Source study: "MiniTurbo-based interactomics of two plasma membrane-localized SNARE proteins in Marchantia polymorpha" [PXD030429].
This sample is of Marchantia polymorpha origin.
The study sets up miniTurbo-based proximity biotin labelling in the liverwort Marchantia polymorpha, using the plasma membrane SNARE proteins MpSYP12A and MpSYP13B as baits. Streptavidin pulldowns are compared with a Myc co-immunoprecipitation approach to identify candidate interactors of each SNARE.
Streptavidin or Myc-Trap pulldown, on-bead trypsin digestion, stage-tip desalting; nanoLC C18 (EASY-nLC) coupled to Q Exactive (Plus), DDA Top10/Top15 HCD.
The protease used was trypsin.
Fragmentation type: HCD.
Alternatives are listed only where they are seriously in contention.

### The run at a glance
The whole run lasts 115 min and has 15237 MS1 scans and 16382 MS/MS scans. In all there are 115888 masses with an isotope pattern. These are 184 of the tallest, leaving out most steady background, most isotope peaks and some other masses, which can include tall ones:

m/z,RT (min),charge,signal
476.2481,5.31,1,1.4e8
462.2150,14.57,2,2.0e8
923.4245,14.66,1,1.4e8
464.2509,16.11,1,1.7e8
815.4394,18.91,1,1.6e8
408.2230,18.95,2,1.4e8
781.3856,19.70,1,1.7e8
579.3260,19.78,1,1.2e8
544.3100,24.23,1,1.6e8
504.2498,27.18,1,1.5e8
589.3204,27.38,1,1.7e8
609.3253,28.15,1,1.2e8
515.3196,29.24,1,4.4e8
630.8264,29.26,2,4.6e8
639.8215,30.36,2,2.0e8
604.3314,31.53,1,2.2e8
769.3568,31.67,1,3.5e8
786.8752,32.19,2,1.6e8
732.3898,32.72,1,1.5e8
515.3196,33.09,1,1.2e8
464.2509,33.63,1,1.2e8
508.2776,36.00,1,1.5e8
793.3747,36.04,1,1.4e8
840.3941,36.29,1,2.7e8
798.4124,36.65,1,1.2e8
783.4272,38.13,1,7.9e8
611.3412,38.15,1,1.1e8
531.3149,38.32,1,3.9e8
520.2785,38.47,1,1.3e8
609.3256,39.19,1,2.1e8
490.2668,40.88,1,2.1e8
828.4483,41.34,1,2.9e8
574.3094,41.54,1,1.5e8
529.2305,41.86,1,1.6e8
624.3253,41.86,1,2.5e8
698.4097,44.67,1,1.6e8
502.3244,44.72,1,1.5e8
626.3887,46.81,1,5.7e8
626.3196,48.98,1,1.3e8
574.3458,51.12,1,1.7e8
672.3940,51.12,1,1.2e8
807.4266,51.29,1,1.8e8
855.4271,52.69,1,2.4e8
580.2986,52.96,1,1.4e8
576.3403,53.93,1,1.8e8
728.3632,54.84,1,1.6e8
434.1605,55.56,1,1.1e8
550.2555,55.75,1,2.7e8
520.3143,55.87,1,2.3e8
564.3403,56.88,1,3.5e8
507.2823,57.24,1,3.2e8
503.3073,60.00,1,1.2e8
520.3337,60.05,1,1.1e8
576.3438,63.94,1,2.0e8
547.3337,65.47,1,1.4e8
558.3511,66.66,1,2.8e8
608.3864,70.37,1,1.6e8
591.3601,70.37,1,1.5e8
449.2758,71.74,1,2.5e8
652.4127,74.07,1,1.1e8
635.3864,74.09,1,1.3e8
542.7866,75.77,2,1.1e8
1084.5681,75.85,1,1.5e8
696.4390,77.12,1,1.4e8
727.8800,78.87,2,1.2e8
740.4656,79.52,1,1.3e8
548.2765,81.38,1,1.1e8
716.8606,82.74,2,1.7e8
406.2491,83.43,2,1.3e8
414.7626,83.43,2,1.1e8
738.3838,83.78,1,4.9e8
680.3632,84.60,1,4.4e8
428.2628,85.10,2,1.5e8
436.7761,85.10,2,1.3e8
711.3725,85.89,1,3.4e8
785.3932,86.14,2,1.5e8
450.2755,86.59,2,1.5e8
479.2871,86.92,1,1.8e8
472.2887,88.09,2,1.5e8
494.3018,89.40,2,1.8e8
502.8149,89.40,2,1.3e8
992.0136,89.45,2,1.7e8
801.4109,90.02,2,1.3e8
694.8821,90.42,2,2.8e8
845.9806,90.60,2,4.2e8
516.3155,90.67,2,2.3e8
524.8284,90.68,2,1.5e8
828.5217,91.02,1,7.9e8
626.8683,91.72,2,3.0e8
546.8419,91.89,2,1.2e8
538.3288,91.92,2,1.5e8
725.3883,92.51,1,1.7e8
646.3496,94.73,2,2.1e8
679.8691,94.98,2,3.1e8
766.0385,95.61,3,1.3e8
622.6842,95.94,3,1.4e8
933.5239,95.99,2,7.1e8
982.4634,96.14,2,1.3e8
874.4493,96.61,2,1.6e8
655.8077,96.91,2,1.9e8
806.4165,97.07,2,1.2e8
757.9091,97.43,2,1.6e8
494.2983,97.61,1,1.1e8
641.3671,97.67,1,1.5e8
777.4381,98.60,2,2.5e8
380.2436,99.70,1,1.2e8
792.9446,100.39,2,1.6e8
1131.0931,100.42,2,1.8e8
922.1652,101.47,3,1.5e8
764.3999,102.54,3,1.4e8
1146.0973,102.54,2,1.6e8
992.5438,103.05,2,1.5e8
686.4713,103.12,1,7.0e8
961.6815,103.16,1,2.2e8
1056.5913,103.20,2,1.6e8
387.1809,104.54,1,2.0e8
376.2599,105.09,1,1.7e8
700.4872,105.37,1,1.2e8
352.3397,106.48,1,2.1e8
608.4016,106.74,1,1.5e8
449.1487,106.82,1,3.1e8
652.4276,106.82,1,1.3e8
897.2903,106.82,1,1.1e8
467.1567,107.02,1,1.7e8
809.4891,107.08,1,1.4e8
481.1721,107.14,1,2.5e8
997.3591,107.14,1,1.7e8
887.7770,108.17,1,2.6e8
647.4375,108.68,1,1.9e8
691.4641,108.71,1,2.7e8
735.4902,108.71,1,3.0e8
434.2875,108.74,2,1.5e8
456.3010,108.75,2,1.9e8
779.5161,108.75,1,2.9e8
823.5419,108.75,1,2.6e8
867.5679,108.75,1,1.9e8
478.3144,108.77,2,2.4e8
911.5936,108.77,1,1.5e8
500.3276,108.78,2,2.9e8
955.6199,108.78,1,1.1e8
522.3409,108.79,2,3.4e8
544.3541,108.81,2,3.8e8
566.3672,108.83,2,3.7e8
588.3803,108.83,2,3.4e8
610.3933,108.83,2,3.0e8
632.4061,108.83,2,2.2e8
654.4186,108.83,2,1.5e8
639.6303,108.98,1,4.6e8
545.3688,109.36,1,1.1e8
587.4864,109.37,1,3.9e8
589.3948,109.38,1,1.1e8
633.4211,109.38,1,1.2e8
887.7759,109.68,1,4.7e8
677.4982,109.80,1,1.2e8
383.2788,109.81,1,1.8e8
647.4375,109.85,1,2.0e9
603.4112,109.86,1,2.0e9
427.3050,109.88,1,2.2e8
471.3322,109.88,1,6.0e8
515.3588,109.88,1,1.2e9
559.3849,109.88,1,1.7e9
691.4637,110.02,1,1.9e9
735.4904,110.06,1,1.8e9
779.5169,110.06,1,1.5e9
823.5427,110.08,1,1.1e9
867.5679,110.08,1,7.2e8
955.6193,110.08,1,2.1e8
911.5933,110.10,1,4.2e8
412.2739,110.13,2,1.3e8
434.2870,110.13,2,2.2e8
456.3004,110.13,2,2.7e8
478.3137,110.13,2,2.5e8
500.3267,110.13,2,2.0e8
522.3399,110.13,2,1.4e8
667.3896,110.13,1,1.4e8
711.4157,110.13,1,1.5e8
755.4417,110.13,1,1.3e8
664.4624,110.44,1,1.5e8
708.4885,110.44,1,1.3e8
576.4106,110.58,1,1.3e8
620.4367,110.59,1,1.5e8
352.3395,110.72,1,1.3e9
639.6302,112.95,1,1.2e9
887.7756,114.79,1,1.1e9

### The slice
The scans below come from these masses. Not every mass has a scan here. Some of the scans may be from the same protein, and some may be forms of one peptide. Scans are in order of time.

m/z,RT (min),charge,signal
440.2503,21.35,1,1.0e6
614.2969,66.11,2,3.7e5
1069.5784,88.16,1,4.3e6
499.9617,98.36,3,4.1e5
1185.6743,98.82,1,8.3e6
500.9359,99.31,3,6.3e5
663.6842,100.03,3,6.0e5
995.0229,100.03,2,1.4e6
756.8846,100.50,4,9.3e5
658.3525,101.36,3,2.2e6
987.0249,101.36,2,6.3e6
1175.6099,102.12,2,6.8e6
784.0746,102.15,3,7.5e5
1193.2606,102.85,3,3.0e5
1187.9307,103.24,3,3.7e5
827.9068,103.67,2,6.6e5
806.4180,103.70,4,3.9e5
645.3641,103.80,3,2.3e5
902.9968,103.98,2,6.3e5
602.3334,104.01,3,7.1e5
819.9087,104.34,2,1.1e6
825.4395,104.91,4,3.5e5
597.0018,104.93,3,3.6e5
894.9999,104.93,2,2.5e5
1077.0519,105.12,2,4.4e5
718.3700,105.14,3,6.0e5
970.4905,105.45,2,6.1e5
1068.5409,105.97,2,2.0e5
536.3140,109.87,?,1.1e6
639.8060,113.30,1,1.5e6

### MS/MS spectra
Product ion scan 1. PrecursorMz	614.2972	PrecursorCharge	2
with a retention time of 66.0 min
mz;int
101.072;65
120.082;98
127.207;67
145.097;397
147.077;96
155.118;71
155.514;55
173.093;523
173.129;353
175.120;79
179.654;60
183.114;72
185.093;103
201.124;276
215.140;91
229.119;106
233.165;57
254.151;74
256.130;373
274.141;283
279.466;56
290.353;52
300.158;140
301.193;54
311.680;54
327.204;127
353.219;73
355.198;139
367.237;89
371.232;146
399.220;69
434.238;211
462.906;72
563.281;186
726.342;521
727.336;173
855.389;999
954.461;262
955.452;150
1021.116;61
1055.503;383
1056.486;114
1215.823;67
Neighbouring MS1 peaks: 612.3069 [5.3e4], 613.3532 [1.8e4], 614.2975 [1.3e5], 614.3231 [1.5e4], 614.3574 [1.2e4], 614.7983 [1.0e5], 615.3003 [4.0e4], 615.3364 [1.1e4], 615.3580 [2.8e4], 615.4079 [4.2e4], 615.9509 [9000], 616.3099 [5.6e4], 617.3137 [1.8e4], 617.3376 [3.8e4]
Ion assignments:
855.389 y7
173.093 b2
726.342 y6
145.097 a2
1055.503 y9
256.130 b3-18
173.129 int. TV-28
274.141 b3
201.124 int. TV
954.461 y8
434.238 y4
563.281 y5
355.198 b4-18
229.119 int. VE
175.120 y1
183.114 int. TV-18
Top hit: TATVEYETSAR
Certainty: confident
Protein: Elongation factor Tu (AXG93_1052s1180, A0A176VVX8)

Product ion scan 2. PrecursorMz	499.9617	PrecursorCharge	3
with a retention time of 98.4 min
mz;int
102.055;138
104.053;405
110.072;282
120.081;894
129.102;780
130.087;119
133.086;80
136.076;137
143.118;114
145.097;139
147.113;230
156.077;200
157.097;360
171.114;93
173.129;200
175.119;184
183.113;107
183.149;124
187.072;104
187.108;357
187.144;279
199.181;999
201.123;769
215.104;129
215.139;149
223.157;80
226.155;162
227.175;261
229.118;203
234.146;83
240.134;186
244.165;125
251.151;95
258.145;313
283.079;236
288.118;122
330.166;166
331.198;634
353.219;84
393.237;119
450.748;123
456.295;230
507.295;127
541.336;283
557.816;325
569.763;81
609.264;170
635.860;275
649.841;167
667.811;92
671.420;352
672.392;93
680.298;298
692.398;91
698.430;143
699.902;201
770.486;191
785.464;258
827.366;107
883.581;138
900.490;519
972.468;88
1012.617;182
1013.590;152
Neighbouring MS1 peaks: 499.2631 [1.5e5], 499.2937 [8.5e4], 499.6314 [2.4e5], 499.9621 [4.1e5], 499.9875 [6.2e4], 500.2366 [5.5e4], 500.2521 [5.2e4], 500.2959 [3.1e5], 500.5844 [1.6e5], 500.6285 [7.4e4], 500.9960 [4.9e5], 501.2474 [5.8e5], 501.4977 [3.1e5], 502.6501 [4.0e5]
Ion assignments:
129.102 a2
157.097 b2
671.420 y6
258.145 a3
147.113 y1
699.902 y13^2
770.486 y7
1012.617 y9
883.581 y8
102.055 E immonium
130.087 y1-17
Top hit: VGETVELVGLRPTK
Certainty: fairly confident
Protein: Elongation factor Tu (AXG93_1052s1180, A0A176VVX8)
Likely interfering peptide: IIGVTIDSGGKPALR, 3+, precursor 499.63. Ions: y1 175.119, b2 227.175, y4 456.295, y7 698.430, y8 785.464, y9 900.490

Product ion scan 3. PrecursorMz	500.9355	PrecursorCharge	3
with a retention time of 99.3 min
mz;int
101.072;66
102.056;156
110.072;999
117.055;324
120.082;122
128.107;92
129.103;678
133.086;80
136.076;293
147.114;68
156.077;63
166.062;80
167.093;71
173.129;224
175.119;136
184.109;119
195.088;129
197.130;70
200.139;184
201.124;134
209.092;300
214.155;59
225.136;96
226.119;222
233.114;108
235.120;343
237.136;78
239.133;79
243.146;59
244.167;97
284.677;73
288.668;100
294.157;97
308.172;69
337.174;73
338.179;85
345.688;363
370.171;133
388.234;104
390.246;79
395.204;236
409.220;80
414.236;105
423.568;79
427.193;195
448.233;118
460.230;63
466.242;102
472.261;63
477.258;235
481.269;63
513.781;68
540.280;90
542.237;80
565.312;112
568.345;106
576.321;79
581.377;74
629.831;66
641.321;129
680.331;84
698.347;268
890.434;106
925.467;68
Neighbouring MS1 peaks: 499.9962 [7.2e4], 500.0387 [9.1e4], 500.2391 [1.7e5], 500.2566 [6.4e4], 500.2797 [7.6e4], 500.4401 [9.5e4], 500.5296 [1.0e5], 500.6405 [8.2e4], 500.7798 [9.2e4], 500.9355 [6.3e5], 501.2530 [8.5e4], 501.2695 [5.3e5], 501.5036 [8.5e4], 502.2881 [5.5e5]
Ion assignments:
110.072 H immonium
345.688 b6^2
698.347 y7
477.258 b4
226.119 b2-17
427.193 y4
370.171 y3
641.321 y6
448.233 int. PHVN
233.114 y2
288.668 b5^2
294.157 int. GHV
225.136 b2-18
540.280 y5
680.331 y7-18
409.220 int. TIGH
239.133 b4^2
576.321 b5
337.174 b6-17^2
308.172 int. IGH
925.467 y9
629.831 y12^2
460.230 b4-17
481.269 b9^2
472.261 b9-18^2
243.146 b2
Top hit: NKPHVNIGTIGHVD
Certainty: confident
Protein: Elongation factor Tu (AXG93_1052s1180, A0A176VVX8)

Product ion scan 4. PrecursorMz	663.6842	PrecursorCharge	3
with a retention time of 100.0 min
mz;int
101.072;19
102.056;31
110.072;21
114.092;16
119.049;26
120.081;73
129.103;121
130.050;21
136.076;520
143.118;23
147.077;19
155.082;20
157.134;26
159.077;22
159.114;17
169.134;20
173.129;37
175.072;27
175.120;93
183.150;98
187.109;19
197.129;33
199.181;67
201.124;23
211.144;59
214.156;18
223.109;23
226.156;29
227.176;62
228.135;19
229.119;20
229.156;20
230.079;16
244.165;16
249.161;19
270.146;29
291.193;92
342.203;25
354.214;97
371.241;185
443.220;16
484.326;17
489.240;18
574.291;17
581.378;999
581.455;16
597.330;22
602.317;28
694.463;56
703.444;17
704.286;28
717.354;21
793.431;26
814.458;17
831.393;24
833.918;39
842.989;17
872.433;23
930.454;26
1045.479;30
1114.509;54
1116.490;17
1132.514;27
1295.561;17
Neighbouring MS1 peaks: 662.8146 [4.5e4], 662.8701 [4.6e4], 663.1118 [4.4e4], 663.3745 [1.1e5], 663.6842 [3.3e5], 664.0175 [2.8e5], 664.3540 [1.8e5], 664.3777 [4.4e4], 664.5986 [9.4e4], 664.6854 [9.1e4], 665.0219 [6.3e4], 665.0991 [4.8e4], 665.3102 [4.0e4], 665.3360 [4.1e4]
Ion assignments:
581.378 y5
136.076 Y immonium
371.241 y3
183.150 int. IP-28
354.214 y3-17
175.120 y1
291.193 y5^2
199.181 a2
227.176 b2
211.144 int. IP
694.463 y6
1114.509 b10-18
197.129 int. PV
602.317 b5
1132.514 b10
930.454 b8
342.203 b3
831.393 b7
201.124 int. LD-28
717.354 b6
169.134 int. PV-28
229.119 int. LD
489.240 int. LDLM(+15.99)
484.326 y4
230.079 int. DN
Top hit: ILDLM(+15.99)DNVDSYIPIPVR
Certainty: confident
Protein: Elongation factor Tu (AXG93_1052s1180, A0A176VVX8)

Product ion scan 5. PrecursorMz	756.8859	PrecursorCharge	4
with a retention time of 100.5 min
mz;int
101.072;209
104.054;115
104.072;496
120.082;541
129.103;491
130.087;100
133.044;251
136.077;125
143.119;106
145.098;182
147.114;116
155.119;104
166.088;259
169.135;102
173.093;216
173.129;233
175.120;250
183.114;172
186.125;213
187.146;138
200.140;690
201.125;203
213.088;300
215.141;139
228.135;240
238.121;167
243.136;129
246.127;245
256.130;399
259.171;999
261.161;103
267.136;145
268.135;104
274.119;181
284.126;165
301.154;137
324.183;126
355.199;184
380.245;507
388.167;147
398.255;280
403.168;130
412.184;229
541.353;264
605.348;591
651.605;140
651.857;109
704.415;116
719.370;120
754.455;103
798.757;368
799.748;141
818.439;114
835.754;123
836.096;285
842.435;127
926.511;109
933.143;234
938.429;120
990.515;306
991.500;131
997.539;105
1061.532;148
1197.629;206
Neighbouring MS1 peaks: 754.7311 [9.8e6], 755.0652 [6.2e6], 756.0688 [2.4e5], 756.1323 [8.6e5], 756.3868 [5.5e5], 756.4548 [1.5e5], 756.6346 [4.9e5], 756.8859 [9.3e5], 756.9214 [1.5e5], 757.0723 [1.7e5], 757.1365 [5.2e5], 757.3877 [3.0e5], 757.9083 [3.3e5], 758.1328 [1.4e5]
Ion assignments:
605.348 y5
120.082 F immonium
256.130 b3-18
990.515 y9
175.120 y1
412.184 int. PDAQ
173.093 b2
101.072 Q immonium
355.199 b4-18
145.098 a2
284.126 int. PDA
1061.532 y10
704.415 y6
104.054 M immonium
926.511 y9-64
754.455 y7-64
Top hit: ATTVTGLEMFQKELPDAQAGDNVGM(+15.99)LLR selected as M+3
Certainty: fairly confident
Protein: Elongation factor Tu (AXG93_1052s1180, A0A176VVX8)

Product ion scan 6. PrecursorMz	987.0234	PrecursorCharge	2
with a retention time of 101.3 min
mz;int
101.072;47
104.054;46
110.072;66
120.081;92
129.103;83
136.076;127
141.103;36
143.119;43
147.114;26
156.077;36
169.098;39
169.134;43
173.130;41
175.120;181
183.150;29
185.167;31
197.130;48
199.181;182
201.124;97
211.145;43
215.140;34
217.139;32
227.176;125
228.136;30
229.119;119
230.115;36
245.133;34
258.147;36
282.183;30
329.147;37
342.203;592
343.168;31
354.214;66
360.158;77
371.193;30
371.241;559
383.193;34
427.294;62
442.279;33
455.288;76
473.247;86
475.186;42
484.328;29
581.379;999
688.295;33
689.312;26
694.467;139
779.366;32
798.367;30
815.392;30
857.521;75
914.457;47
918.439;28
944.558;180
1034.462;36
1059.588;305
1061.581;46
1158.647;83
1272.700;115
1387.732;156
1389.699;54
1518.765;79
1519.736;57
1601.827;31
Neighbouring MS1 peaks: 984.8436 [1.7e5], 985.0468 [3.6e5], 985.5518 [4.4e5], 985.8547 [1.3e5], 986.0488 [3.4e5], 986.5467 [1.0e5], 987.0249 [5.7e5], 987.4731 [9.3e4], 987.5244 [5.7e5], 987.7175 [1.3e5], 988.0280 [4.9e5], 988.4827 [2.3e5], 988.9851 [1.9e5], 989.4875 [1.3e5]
Relative to scan 4, the neutral mass is about 16.00 Da lighter. The peaks in common include that scan's b2, b3, y1, y3, y4, y5 and y6. Shifted by that mass: that scan's b7 to 815.392.
Ion assignments:
581.379 y5
342.203 b3
371.241 y3
1059.588 y9
199.181 a2
175.120 y1
944.558 y8
1387.732 y12
694.467 y6
136.076 Y immonium
227.176 b2
229.119 int. LD
1272.700 y11
201.124 int. LD-28
473.247 int. LDLM
1158.647 y10
1518.765 y13
360.158 int. DLM
455.288 b4
857.521 y7
354.214 y3-17
427.294 a4
197.130 int. PV
104.054 M immonium
211.145 int. IP
169.134 int. PV-28
475.186 int. DLMD
329.147 int. DNV
245.133 int. LM
217.139 int. LM-28
798.367 b7-17
815.392 b7
183.150 int. IP-28
484.328 y4
Top hit: ILDLMDNVDSYIPIPVR
Certainty: confident
Protein: Elongation factor Tu (AXG93_1052s1180, A0A176VVX8)

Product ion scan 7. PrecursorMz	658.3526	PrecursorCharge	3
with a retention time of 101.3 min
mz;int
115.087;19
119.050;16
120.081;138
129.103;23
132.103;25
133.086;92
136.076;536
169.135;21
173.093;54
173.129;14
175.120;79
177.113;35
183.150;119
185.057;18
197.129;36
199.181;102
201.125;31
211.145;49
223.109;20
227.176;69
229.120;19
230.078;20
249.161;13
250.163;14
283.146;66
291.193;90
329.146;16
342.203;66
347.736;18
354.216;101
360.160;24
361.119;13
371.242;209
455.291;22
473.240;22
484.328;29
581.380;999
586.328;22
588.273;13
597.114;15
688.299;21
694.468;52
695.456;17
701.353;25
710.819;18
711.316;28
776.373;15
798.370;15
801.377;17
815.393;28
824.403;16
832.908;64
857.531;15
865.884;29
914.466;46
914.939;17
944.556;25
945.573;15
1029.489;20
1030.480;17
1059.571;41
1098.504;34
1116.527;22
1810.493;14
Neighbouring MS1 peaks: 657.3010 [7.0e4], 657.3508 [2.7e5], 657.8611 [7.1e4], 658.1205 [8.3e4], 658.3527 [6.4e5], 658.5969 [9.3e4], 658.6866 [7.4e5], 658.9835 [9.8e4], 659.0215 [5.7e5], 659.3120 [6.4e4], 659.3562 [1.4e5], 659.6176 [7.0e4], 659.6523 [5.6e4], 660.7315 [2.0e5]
Same neutral mass as scan 6, at another charge and at about the same time. The peaks in common include scan 6's y1, y3, y4, y5, y6, y7, y8 and y9.
Ion assignments:
581.380 y5
136.076 Y immonium
371.242 y3
183.150 int. IP-28
199.181 a2
354.216 y3-17
291.193 y5^2
175.120 y1
227.176 b2
342.203 b3
694.468 y6
211.145 int. IP
914.466 b8
1059.571 y9
197.129 int. PV
1098.504 b10-18
201.125 int. LD-28
484.328 y4
815.393 b7
701.353 b6
944.556 y8
360.160 int. DLM
586.328 b5
1116.527 b10
455.291 b4
169.135 int. PV-28
1029.489 b9
230.078 int. DN
229.120 int. LD
347.736 y6^2
329.146 int. DNV
798.370 b7-17
857.531 y7
361.119 int. MDN
Top hit: ILDLMDNVDSYIPIPVR
Certainty: confident
Protein: Elongation factor Tu (AXG93_1052s1180, A0A176VVX8)

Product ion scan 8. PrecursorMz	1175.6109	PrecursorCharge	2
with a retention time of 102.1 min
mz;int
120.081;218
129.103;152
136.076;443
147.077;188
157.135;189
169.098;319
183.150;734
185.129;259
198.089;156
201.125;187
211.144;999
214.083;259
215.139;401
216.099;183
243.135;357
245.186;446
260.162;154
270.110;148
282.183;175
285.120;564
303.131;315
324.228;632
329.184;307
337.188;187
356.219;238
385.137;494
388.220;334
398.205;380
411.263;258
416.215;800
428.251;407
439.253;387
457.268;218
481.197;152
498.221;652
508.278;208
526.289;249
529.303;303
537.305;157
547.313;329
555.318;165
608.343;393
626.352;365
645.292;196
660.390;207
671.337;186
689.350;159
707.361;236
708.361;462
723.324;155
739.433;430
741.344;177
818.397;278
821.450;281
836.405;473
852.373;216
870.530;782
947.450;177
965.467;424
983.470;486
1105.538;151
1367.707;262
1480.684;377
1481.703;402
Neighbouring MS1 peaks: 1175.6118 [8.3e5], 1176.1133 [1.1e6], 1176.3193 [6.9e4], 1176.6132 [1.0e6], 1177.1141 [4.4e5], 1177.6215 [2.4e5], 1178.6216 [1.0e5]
Ion assignments:
870.530 y9
498.221 int. PGDDI
324.228 int. IPI
385.137 int. PGDD
983.470 b8
836.405 b7
245.186 y2
136.076 Y immonium
965.467 b8-18
215.139 a2
439.253 b4-18
1480.684 b13
243.135 b2
547.313 y6
303.131 int. SGSA
329.184 int. GSAL
529.303 y6-18
818.397 b7-18
411.263 int. PIIS
526.289 b5-18
356.219 b3
707.361 b6
120.081 F immonium
457.268 b4
660.390 y7
216.099 int. GSA
555.318 int. PIISGS
689.350 b6-18
198.089 int. GSA-18
481.197 int. TSYE
270.110 int. PGD
Top hit: ELLTSYEFPGDDIPIISGSALL
Certainty: fairly confident
Protein: Elongation factor Tu (AXG93_1052s1180, A0A176VVX8)

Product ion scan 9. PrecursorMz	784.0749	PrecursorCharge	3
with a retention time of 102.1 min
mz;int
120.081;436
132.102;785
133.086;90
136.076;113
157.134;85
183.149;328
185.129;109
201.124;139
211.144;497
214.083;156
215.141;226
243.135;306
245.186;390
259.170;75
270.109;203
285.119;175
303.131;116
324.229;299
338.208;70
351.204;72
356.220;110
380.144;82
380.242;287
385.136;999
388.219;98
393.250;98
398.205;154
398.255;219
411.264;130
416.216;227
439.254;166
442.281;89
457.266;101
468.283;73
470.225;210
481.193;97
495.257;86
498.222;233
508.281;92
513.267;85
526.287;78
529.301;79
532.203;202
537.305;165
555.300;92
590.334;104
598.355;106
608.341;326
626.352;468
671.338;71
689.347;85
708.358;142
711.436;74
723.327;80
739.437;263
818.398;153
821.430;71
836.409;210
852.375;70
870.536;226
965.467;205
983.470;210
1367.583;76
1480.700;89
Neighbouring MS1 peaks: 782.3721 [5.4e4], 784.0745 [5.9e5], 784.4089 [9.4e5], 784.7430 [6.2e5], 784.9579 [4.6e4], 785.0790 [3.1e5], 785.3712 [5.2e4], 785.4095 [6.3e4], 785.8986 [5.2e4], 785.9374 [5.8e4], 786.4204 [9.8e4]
The same neutral mass as scan 8, at another charge and at about the same time. The peaks in common include that scan's b2, b3, b4, b7, b8, b13, y2 and y9.
Ion assignments:
385.136 int. PGDD
132.102 y1
120.081 F immonium
245.186 y2
243.135 b2
324.229 int. IPI
498.222 int. PGDDI
870.536 y9
215.141 a2
836.409 b7
983.470 b8
965.467 b8-18
270.109 int. PGD
439.254 b4-18
818.398 b7-18
411.264 int. PIIS
303.131 int. SGSA
136.076 Y immonium
356.220 b3
457.266 b4
481.193 int. TSYE
1480.700 b13
689.347 b6-18
380.144 int. SYE
529.301 y6-18
526.287 b5-18
1367.583 b12
468.283 int. PIISG
338.208 b3-18
Top hit: ELLTSYEFPGDDIPIISGSALL
Certainty: fairly confident
Protein: Elongation factor Tu (AXG93_1052s1180, A0A176VVX8)

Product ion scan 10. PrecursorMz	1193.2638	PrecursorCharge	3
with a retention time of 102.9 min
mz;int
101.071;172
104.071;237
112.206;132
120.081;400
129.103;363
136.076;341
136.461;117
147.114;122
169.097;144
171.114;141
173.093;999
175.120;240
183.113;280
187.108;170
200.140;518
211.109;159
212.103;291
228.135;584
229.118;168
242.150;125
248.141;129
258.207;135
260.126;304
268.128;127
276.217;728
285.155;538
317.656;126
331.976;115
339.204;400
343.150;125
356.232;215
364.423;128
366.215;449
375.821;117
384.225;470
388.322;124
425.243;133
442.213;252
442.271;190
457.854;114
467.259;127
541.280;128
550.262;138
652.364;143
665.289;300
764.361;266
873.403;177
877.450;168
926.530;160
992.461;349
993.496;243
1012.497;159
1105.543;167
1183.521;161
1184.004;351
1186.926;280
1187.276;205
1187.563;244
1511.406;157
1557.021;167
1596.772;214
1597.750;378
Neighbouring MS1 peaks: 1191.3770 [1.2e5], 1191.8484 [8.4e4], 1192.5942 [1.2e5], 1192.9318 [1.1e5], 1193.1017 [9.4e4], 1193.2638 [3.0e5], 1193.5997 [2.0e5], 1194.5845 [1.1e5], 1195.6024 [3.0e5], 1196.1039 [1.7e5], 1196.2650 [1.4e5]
Ion assignments:
228.135 b2
285.155 b3
200.140 a2
384.225 b4
366.215 b4-18
120.081 F immonium
992.461 y8
665.289 y5
1186.926 prec-17^3
764.361 y6
442.213 int. VPNM
1187.563 y20-18^2
175.120 y1
356.232 a4
1596.772 y27^2
101.071 a1
877.450 y7
1105.543 y9
211.109 b2-17
550.262 y4
541.280 int. PNMVV
268.128 b3-17
Top hit: QVGVPNMVVFLNKEDQVDDTELLDLVDM(+15.99)EVR selected as M+2
Certainty: fairly confident
Protein: Elongation factor Tu (AXG93_1052s1180, A0A176VVX8)

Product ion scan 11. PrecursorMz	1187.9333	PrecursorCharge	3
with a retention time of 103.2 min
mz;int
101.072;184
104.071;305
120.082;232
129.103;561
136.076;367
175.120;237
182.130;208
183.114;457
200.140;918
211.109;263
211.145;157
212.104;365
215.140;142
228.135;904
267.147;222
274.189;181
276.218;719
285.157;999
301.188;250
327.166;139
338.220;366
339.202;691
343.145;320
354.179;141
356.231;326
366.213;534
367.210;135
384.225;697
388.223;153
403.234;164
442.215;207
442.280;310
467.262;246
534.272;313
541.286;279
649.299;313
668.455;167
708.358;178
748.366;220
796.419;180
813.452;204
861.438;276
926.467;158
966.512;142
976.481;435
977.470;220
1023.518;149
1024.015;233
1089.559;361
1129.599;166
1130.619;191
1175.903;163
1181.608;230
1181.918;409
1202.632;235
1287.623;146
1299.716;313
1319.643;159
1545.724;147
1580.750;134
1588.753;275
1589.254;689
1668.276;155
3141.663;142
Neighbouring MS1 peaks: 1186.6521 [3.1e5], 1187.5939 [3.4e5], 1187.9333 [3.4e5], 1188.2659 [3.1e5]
Ion assignments:
285.157 b3
200.140 a2
228.135 b2
384.225 b4
366.213 b4-18
976.481 y8
212.104 int. PN
1089.559 y9
356.231 a4
343.145 int. PNM
649.299 y5
534.272 y4
541.286 int. PNMVV
211.109 b2-17
175.120 y1
1202.632 y10
120.082 F immonium
267.147 b3-18
748.366 y6
442.215 int. VPNM
101.072 a1
274.189 y2
708.358 b7-18
403.234 y3
Top hit: QVGVPNMVVFLNKEDQVDDTELLDLVDMEVR selected as M+2
Certainty: leaning
Protein: Elongation factor Tu (AXG93_1052s1180, A0A176VVX8), if the peptide is right

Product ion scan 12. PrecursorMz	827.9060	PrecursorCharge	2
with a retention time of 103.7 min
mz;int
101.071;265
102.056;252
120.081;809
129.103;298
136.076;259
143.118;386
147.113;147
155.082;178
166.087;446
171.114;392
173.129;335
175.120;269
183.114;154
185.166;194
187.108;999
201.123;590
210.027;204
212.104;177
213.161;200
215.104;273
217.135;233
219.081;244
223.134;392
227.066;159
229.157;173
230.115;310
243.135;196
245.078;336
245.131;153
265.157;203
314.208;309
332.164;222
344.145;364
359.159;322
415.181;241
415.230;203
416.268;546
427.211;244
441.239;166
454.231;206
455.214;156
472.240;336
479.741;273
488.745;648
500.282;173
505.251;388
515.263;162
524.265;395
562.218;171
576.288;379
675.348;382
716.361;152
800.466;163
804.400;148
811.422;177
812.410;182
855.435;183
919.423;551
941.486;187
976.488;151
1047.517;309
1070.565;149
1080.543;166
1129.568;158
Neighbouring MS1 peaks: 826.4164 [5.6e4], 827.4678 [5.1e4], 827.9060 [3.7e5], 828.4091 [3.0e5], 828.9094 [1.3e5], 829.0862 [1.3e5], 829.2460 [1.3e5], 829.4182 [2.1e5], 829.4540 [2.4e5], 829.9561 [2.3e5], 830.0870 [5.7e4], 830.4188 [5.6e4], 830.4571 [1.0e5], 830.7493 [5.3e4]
Ion assignments:
120.081 F immonium
166.087 y1
505.251 int. PFLM(+15.99)
576.288 int. PFLM(+15.99)A
344.145 int. VED
472.240 b4
359.159 b3
230.115 b2
1047.517 b9
101.071 a1
102.056 E immonium
332.164 int. LM(+15.99)A
454.231 b4-18
265.157 y2
212.104 b2-18
441.239 int. TELP
1129.568 b10-17
455.214 b4-17
716.361 b6
976.488 b8
Top hit: QTELPFLM(+15.99)AVEDVF
Certainty: confident
Protein: Elongation factor Tu (AXG93_1052s1180, A0A176VVX8)

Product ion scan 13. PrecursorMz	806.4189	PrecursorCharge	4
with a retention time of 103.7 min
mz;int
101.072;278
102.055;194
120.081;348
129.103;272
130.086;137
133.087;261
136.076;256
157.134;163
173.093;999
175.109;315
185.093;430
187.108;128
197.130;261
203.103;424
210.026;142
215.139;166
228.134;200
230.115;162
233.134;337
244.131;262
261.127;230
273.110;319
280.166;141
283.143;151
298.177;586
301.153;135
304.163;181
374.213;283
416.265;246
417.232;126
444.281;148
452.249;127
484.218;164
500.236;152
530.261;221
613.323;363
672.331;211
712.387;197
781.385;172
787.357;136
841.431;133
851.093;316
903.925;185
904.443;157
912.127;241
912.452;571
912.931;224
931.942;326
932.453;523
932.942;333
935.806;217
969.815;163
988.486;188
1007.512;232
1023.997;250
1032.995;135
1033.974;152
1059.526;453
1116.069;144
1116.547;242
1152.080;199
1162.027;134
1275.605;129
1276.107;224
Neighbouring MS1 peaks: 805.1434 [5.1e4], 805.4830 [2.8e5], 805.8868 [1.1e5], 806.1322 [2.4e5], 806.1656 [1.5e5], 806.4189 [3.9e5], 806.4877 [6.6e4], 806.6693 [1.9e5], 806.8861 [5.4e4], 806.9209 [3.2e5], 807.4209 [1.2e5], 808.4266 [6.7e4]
Ion assignments:
298.177 b3-18
1059.526 y21^2
185.093 b2-18
203.103 b2
931.942 y18^2
175.109 a2
244.131 int. TAA
136.076 Y immonium
1023.997 y20^2
912.127 y27^3
1276.107 y25^2 iso1
530.261 y4
935.806 y28^3
672.331 y6
228.134 int. IGG
102.055 E immonium
988.486 y19^2
304.163 y2
1116.069 y22^2
787.357 y7
301.153 y5^2
1275.605 y25^2
417.232 b4
Top hit: TTLTAALTM(+15.99)ALAAIGGGAGKKYEDIDAAPEER selected as M+1
Certainty: fairly confident
Protein: Elongation factor Tu (AXG93_1052s1180, A0A176VVX8)

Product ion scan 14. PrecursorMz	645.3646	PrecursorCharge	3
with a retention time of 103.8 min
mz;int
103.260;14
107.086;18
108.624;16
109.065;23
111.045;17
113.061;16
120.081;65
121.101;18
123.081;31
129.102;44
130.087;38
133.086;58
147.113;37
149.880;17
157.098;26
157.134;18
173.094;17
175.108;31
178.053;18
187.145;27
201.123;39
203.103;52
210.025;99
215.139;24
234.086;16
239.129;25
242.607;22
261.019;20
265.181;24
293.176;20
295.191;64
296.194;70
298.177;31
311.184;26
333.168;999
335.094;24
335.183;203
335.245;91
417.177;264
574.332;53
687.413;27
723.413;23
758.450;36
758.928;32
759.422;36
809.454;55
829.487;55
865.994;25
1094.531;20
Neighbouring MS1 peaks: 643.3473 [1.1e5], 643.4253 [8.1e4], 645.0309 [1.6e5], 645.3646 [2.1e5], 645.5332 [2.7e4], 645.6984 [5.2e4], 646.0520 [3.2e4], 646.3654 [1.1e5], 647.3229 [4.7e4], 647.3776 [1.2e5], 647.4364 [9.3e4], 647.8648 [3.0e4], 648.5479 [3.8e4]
Ion assignments:
829.487 y10
809.454 y18^2
574.332 y7
203.103 b2
129.102 y1-18
130.087 y1-17
147.113 y1
758.450 y9
758.928 y17^2
298.177 b3-18
175.108 a2
687.413 y8
865.994 y19^2
723.413 y16^2
Top hit: TTLTAALTM(+15.99)ALAAIGGGAGKK selected as M+1
Certainty: fairly confident
Protein: Elongation factor Tu (AXG93_1052s1180, A0A176VVX8)

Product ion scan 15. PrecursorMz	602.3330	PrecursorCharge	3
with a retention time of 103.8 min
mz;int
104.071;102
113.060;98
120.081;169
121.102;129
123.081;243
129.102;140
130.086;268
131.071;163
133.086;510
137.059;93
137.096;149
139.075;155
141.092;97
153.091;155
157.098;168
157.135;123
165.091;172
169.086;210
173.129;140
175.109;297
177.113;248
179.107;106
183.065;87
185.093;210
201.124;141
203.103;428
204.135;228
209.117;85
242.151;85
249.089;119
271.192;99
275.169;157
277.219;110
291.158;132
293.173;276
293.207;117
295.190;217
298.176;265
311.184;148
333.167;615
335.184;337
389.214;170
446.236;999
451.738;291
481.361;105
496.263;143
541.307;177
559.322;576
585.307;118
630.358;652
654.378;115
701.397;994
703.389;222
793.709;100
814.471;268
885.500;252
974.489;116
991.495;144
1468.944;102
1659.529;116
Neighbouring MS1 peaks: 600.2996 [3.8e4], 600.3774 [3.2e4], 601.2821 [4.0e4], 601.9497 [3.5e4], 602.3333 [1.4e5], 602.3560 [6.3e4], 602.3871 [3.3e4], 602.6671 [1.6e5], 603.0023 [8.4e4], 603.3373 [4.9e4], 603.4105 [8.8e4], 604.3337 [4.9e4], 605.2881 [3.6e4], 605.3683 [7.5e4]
Ion assignments:
446.236 y6
701.397 y9
630.358 y8
559.322 y7
203.103 b2
175.109 a2
130.086 y1-17
814.471 y10
298.176 b3-18
885.500 y11
204.135 y2
185.093 b2-18
541.307 b6-18
389.214 y5
275.169 y3
991.495 b10
129.102 y1-18
249.089 int. TM(+15.99)
654.378 b7-18
242.151 int. AIG
Top hit: TTLTAALTM(+15.99)ALAAIGGGAGK
Certainty: confident
Protein: Elongation factor Tu (AXG93_1052s1180, A0A176VVX8)

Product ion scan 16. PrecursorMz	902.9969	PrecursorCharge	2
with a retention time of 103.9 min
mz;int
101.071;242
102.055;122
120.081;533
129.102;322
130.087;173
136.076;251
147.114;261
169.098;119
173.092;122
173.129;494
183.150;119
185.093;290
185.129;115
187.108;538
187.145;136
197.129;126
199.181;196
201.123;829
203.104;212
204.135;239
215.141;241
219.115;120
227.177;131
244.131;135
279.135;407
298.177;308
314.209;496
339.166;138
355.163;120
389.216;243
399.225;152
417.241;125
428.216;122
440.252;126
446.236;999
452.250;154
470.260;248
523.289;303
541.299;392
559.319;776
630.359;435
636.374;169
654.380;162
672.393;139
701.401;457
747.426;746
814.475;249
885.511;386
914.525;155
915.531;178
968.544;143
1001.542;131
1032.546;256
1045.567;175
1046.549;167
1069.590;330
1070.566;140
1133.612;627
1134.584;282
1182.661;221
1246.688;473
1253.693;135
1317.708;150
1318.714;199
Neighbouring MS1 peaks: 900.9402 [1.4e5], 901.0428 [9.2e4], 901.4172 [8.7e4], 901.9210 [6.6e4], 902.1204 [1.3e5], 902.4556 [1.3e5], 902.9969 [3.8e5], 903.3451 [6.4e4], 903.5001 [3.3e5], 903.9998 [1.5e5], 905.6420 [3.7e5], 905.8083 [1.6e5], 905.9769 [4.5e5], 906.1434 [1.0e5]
The same neutral mass as scan 15, at another charge and at about the same time. Recurring here: scan 15's b2, y2, y5, y6, y8, y9, y10 and y11.
Ion assignments:
446.236 y6
559.319 b6
1133.612 y13
187.108 y2-17
1246.688 b13
701.401 y9
630.359 y8
541.299 b6-18
885.511 y11
129.102 y1-18
298.177 b3-18
185.093 b2-18
147.114 y1
1032.546 y12
814.475 y10
470.260 b5-18
389.216 y5
215.141 int. TL
204.135 y2
203.104 b2
1318.714 y15 iso1
130.087 y1-17
654.380 b7-18
399.225 b4-18
1317.708 y15
672.393 b7
187.145 int. TL-28
244.131 int. TAA
197.129 int. TL-18
417.241 b4
173.092 int. TA
185.129 int. AL
Top hit: TTLTAALTM(+15.99)ALAAIGGGAGK
Certainty: confident
Protein: Elongation factor Tu (AXG93_1052s1180, A0A176VVX8)

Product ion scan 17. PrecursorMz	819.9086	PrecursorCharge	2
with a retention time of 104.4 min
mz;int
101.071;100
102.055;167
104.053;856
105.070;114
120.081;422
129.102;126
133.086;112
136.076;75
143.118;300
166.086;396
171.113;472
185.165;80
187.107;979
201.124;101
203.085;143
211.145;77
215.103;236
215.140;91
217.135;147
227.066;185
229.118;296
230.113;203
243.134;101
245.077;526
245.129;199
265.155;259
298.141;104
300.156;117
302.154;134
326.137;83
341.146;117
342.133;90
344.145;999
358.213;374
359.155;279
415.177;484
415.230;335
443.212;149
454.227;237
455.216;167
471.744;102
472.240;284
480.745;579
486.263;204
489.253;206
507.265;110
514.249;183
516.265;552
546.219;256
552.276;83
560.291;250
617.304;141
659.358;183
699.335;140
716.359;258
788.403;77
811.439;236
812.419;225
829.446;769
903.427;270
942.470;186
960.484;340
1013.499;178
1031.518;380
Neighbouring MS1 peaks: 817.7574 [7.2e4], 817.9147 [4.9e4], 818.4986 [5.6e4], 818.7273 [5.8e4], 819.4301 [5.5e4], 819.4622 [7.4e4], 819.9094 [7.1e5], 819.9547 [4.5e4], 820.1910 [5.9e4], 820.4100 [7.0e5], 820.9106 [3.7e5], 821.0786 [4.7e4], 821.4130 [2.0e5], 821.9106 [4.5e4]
Relative to scan 12, this peptide measures about 15.99 Da lighter. Shared peaks include that scan's b2, b3, b4, b6, y1 and y2. Shifted by that mass: scan 12's b8 to 960.484, b9 to 1031.518.
Ion assignments:
344.145 int. VED
104.053 M immonium
829.446 b7
120.081 F immonium
166.086 y1
1031.518 b9
358.213 int. LPF
960.484 b8
472.240 b4
359.155 b3
265.155 y2
716.359 b6
560.291 int. PFLMA
454.227 b4-18
811.439 b7-18
812.419 b7-17
489.253 int. PFLM
230.113 b2
942.470 b8-18
659.358 int. PFLMAV
102.055 E immonium
455.216 b4-17
443.212 int. VEDV
699.335 b6-17
302.154 int. MAV
300.156 int. AVE
341.146 b3-18
101.071 a1
342.133 b3-17
326.137 int. VED-18
Top hit: QTELPFLMAVEDVF
Certainty: confident
Protein: Elongation factor Tu (AXG93_1052s1180, A0A176VVX8)

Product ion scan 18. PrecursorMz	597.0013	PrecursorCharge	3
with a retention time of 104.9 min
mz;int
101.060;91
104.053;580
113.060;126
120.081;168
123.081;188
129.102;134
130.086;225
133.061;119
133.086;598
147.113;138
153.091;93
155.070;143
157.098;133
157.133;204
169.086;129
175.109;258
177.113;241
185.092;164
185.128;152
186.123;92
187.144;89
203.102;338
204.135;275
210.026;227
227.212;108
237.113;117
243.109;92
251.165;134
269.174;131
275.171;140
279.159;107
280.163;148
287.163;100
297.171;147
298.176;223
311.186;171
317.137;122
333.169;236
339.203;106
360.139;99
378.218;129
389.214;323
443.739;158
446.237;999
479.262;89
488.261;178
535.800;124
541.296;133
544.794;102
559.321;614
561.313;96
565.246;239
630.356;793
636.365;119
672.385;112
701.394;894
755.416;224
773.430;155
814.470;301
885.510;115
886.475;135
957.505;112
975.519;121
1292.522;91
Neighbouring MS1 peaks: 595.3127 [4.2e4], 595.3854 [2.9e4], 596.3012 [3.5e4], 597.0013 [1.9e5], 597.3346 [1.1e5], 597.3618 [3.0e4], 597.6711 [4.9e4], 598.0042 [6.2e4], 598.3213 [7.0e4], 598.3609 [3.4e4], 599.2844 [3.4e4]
Against scan 15, the neutral mass is about 16.00 Da lighter. Recurring here: scan 15's y3, y5, y6, y7, y8, y9, y10 and y11. Shifted by that mass: that scan's b10 to 975.519.
Ion assignments:
446.237 y6
701.394 y9
630.356 y8
559.321 y7
104.053 M immonium
203.102 b2
389.214 y5
814.470 y10
204.135 y2
175.109 a2
130.086 y1-17
755.416 b8-18
298.176 b3-18
157.133 int. AL-28
185.092 b2-18
773.430 b8
185.128 int. AL
280.163 y7^2
275.171 y3
147.113 y1
886.475 b9-18
129.102 y1-18
541.296 b6-18
975.519 b10
885.510 y11
957.505 b10-18
672.385 b7
243.109 int. GGGA
186.123 y2-18
Top hit: TTLTAALTMALAAIGGGAGK
Certainty: confident
Protein: Elongation factor Tu (AXG93_1052s1180, A0A176VVX8)

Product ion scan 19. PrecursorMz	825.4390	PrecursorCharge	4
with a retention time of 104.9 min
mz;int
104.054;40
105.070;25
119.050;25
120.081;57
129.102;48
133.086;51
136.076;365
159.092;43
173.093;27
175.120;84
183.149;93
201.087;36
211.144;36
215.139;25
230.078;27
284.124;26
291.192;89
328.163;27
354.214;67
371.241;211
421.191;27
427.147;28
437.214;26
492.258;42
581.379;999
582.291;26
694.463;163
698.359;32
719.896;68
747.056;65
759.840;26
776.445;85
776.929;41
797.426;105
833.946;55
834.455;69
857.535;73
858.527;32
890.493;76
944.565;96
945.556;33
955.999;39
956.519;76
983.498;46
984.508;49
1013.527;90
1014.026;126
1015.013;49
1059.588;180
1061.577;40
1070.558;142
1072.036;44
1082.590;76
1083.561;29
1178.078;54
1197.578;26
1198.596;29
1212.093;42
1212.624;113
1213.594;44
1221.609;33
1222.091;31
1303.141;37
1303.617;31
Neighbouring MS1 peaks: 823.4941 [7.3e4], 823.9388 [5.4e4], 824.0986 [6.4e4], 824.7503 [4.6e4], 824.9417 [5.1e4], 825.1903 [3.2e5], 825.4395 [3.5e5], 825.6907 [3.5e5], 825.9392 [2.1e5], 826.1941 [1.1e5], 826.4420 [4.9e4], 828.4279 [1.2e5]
Ion assignments:
581.379 y5
136.076 Y immonium
371.241 y3
1059.588 y9
694.463 y6
1070.558 b18^2
1014.026 b17^2 iso1
797.426 b7
944.565 y8
183.149 int. IP-28
1013.527 b17^2
291.192 y5^2
776.445 b13^2
175.120 y1
890.493 b15^2
1082.590 b9
857.535 y7
834.455 y21^3
719.896 b12^2
354.214 y3-17
747.056 b19^3
833.946 b14^2
984.508 b8 iso1
983.498 b8
159.092 W immonium
1212.093 b21-18^2
492.258 b8^2
104.054 M immonium
955.999 b16^2
211.144 int. IP
698.359 b6
230.078 int. DN
Top hit: IQRGENVWVDKILDLMDNVDSYIPIPVR selected as M+1
Certainty: fairly confident
Could also be: IQRGENVWVDKILDLMDN(+0.98)VDSYIPIPVR, doubtful
Protein: Elongation factor Tu (AXG93_1052s1180, A0A176VVX8)

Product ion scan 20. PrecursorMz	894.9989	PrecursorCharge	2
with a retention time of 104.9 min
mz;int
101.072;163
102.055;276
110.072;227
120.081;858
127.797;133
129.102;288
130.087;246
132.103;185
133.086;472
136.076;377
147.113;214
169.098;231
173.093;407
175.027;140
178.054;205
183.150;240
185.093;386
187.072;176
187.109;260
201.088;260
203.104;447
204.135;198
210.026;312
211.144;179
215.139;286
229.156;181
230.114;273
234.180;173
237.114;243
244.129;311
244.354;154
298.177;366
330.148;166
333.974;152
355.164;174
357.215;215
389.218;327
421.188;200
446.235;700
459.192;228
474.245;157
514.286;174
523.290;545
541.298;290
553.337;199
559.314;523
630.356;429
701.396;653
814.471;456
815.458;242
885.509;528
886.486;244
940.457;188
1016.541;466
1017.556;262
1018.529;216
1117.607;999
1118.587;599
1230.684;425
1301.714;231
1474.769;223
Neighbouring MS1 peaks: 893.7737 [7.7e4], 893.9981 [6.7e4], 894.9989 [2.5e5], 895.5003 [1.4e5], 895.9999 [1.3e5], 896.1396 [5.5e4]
The same neutral mass as scan 18, at another charge and at about the same time. Recurring here: scan 18's y1, y2, y5, y6, y8, y9, y10 and y11.
Ion assignments:
1117.607 y13
446.235 y6
701.396 y9
885.509 y11
559.314 b6
1016.541 y12
814.471 y10
203.104 b2
630.356 y8
1230.684 b13
173.093 int. TA
185.093 b2-18
298.177 b3-18
389.218 y5
244.129 int. TAA
541.298 b6-18
129.102 y1-18
215.139 int. TL
187.109 y2-17
130.087 y1-17
886.486 prec-17^2
1301.714 y15
357.215 int. LTAA
147.113 y1
204.135 y2
Top hit: TTLTAALTMALAAIGGGAGK
Certainty: confident
Protein: Elongation factor Tu (AXG93_1052s1180, A0A176VVX8)

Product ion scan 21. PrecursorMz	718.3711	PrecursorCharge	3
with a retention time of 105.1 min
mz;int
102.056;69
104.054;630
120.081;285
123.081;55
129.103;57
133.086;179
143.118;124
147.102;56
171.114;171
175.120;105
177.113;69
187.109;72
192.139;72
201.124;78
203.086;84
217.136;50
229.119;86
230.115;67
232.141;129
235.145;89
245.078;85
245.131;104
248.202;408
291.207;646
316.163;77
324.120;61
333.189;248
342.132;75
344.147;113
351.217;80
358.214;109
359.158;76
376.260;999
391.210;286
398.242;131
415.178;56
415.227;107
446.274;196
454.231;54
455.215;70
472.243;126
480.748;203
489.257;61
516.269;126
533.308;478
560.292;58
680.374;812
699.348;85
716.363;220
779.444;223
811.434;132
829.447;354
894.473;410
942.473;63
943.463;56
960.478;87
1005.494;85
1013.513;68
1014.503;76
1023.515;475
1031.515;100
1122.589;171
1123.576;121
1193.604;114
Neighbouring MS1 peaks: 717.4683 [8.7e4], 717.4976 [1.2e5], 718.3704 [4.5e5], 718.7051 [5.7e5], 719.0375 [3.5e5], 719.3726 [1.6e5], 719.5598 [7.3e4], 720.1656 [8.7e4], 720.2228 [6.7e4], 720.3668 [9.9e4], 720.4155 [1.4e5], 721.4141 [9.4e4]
Against scan 17, the neutral mass is about 514.29 Da heavier. Shared peaks include that scan's b2, b3, b4, b6, b7, b8 and b9. Shifted by that mass: scan 17's y1 to 680.374 (y6 here), y2 to 779.444 (y7 here).
Ion assignments:
680.374 y6
104.054 M immonium
533.308 y5
1023.515 y9
894.473 y8
829.447 b7
120.081 F immonium
333.189 y3
779.444 y7
716.363 b6
446.274 y4
171.114 int. AV
1122.589 y10
811.434 b7-18
232.141 y2
472.243 b4
143.118 int. AV-28
1193.604 y11
344.147 int. VED
358.214 int. LPF
175.120 y1
245.131 int. PF
1031.515 b9
960.478 b8
229.119 int. VE
1005.494 y9-18
245.078 int. ED
203.086 int. MA
201.124 int. SI
316.163 y3-17
1014.503 b9-17
359.158 b3
342.132 b3-17
455.215 b4-17
102.056 E immonium
1013.513 b9-18
230.115 b2
942.473 b8-18
489.257 int. PFLM
560.292 int. PFLMA
943.463 b8-17
454.231 b4-18
217.136 int. PF-28
Top hit: QTELPFLMAVEDVFSITGR
Certainty: confident
Protein: Elongation factor Tu (AXG93_1052s1180, A0A176VVX8)

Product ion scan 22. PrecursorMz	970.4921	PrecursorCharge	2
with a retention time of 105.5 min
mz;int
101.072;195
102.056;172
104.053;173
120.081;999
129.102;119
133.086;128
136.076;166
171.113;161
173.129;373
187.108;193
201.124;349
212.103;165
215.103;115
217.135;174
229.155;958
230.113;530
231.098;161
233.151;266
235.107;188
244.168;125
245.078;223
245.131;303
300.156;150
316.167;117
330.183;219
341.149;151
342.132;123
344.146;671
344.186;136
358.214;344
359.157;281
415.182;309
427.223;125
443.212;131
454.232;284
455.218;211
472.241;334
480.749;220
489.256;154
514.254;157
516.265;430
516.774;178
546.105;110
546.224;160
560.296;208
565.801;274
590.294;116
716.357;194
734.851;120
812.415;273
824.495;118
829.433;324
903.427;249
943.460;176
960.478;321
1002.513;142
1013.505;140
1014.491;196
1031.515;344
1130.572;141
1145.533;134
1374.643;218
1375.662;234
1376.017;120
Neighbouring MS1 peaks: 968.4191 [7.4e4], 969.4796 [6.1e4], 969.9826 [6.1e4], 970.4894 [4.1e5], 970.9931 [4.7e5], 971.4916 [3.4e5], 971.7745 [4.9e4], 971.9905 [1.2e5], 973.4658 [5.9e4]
Compared with scan 21, the neutral mass is about 213.12 Da lighter. Recurring here: scan 21's b2, b3, b4, b6, b7, b8 and b9. Moved by the same mass: scan 21's y4 to 233.151 (y2 here).
Ion assignments:
120.081 F immonium
230.113 b2
173.129 int. SI-28
201.124 int. SI
1031.515 b9
472.241 b4
829.433 b7
960.478 b8
415.182 int. AVED
245.131 int. LM
454.232 b4-18
359.157 b3
812.415 b7-17
233.151 y2
245.078 int. ED
1374.643 b12
455.218 b4-17
1014.491 b9-17
101.072 a1
716.357 b6
187.108 int. DV-28
235.107 int. FS
943.460 b8-17
217.135 int. LM-28
104.053 M immonium
102.056 y1-18
212.103 b2-18
171.113 int. AV
231.098 int. TE
341.149 b3-18
300.156 int. AVE
1130.572 b10
1013.505 b9-18
443.212 int. VEDV
342.132 b3-17
316.167 int. LMA
215.103 int. DV
Top hit: QTELPFLMAVEDVFSIT
Certainty: confident
Protein: Elongation factor Tu (AXG93_1052s1180, A0A176VVX8)

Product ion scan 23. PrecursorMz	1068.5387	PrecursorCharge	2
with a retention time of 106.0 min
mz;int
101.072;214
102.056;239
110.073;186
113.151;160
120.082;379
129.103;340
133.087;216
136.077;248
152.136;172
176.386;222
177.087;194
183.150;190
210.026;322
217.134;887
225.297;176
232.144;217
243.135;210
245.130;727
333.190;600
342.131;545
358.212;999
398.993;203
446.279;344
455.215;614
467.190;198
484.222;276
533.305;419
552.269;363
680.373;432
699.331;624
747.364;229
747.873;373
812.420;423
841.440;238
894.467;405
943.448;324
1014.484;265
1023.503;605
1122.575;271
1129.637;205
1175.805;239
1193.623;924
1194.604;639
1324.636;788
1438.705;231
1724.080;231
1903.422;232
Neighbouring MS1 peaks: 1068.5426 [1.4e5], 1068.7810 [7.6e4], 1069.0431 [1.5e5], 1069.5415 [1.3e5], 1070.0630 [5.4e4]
Compared with scan 21, the neutral mass is about 17.03 Da lighter. Recurring here: that scan's y3, y4, y5, y6, y8, y9, y10 and y11. Shifted by that mass: scan 21's b3 to 342.131, b4 to 455.215, b6 to 699.331, b7 to 812.420, b8 to 943.448.
Ion assignments:
358.212 int. LPF
1193.623 y11
217.134 int. PF-28
1324.636 y12
245.130 int. PF
699.331 b6
455.215 b4
1023.503 y9
333.190 y3
342.131 b3
680.373 y6
812.420 b7
533.305 y5
894.467 y8
120.082 F immonium
552.269 b5
446.279 y4
943.448 b8
1122.575 y10
1014.484 b9
102.056 E immonium
841.440 y15^2
1438.705 b13-18
232.144 y2
101.072 Q immonium
243.135 int. EL
Top hit: (-17.03)-QTELPFLMAVEDVFSITGR
Certainty: confident
Protein: Elongation factor Tu (AXG93_1052s1180, A0A176VVX8)

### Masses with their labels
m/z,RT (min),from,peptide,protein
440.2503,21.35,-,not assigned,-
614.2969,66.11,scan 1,TATVEYETSAR,Elongation factor Tu (A0A176VVX8)
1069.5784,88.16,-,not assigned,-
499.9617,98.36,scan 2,VGETVELVGLRPTK,Elongation factor Tu (A0A176VVX8)
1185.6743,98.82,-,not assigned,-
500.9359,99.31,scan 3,NKPHVNIGTIGHVD,Elongation factor Tu (A0A176VVX8)
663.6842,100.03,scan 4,ILDLM(+15.99)DNVDSYIPIPVR,Elongation factor Tu (A0A176VVX8)
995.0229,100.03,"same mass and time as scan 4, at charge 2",ILDLM(+15.99)DNVDSYIPIPVR,Elongation factor Tu (A0A176VVX8)
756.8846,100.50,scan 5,ATTVTGLEMFQKELPDAQAGDNVGM(+15.99)LLR selected as M+3,Elongation factor Tu (A0A176VVX8)
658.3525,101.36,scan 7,ILDLMDNVDSYIPIPVR,Elongation factor Tu (A0A176VVX8)
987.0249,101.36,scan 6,ILDLMDNVDSYIPIPVR,Elongation factor Tu (A0A176VVX8)
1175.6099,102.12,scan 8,ELLTSYEFPGDDIPIISGSALL,Elongation factor Tu (A0A176VVX8)
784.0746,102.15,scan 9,ELLTSYEFPGDDIPIISGSALL,Elongation factor Tu (A0A176VVX8)
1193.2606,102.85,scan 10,QVGVPNMVVFLNKEDQVDDTELLDLVDM(+15.99)EVR selected as M+2,Elongation factor Tu (A0A176VVX8)
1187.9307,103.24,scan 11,QVGVPNMVVFLNKEDQVDDTELLDLVDMEVR selected as M+2 (uncertain),"Elongation factor Tu (A0A176VVX8), if the peptide is right"
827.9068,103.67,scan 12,QTELPFLM(+15.99)AVEDVF,Elongation factor Tu (A0A176VVX8)
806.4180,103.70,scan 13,TTLTAALTM(+15.99)ALAAIGGGAGKKYEDIDAAPEER selected as M+1,Elongation factor Tu (A0A176VVX8)
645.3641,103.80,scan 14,TTLTAALTM(+15.99)ALAAIGGGAGKK selected as M+1,Elongation factor Tu (A0A176VVX8)
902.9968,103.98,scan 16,TTLTAALTM(+15.99)ALAAIGGGAGK,Elongation factor Tu (A0A176VVX8)
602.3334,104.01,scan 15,TTLTAALTM(+15.99)ALAAIGGGAGK,Elongation factor Tu (A0A176VVX8)
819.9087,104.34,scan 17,QTELPFLMAVEDVF,Elongation factor Tu (A0A176VVX8)
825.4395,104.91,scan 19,IQRGENVWVDKILDLMDNVDSYIPIPVR selected as M+1,Elongation factor Tu (A0A176VVX8)
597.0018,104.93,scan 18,TTLTAALTMALAAIGGGAGK,Elongation factor Tu (A0A176VVX8)
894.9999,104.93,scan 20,TTLTAALTMALAAIGGGAGK,Elongation factor Tu (A0A176VVX8)
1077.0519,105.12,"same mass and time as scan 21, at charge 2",QTELPFLMAVEDVFSITGR,Elongation factor Tu (A0A176VVX8)
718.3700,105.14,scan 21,QTELPFLMAVEDVFSITGR,Elongation factor Tu (A0A176VVX8)
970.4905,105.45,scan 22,QTELPFLMAVEDVFSIT,Elongation factor Tu (A0A176VVX8)
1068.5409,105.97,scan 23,(-17.03)-QTELPFLMAVEDVFSITGR,Elongation factor Tu (A0A176VVX8)
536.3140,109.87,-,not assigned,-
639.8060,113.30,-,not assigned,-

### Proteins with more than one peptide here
- Scans 1, 2, 3, 4, 5, 6, 7, 8, 9, 10, 12, 13, 14, 15, 16, 17, 18, 19, 20, 21, 22 and 23: 14 peptides of Elongation factor Tu (AXG93_1052s1180, A0A176VVX8). These scans cover residues 121-134, 138-169, 177-187, 237-289, 300-346 and 361-402 of its 521 residues. Scan 11 may belong here too.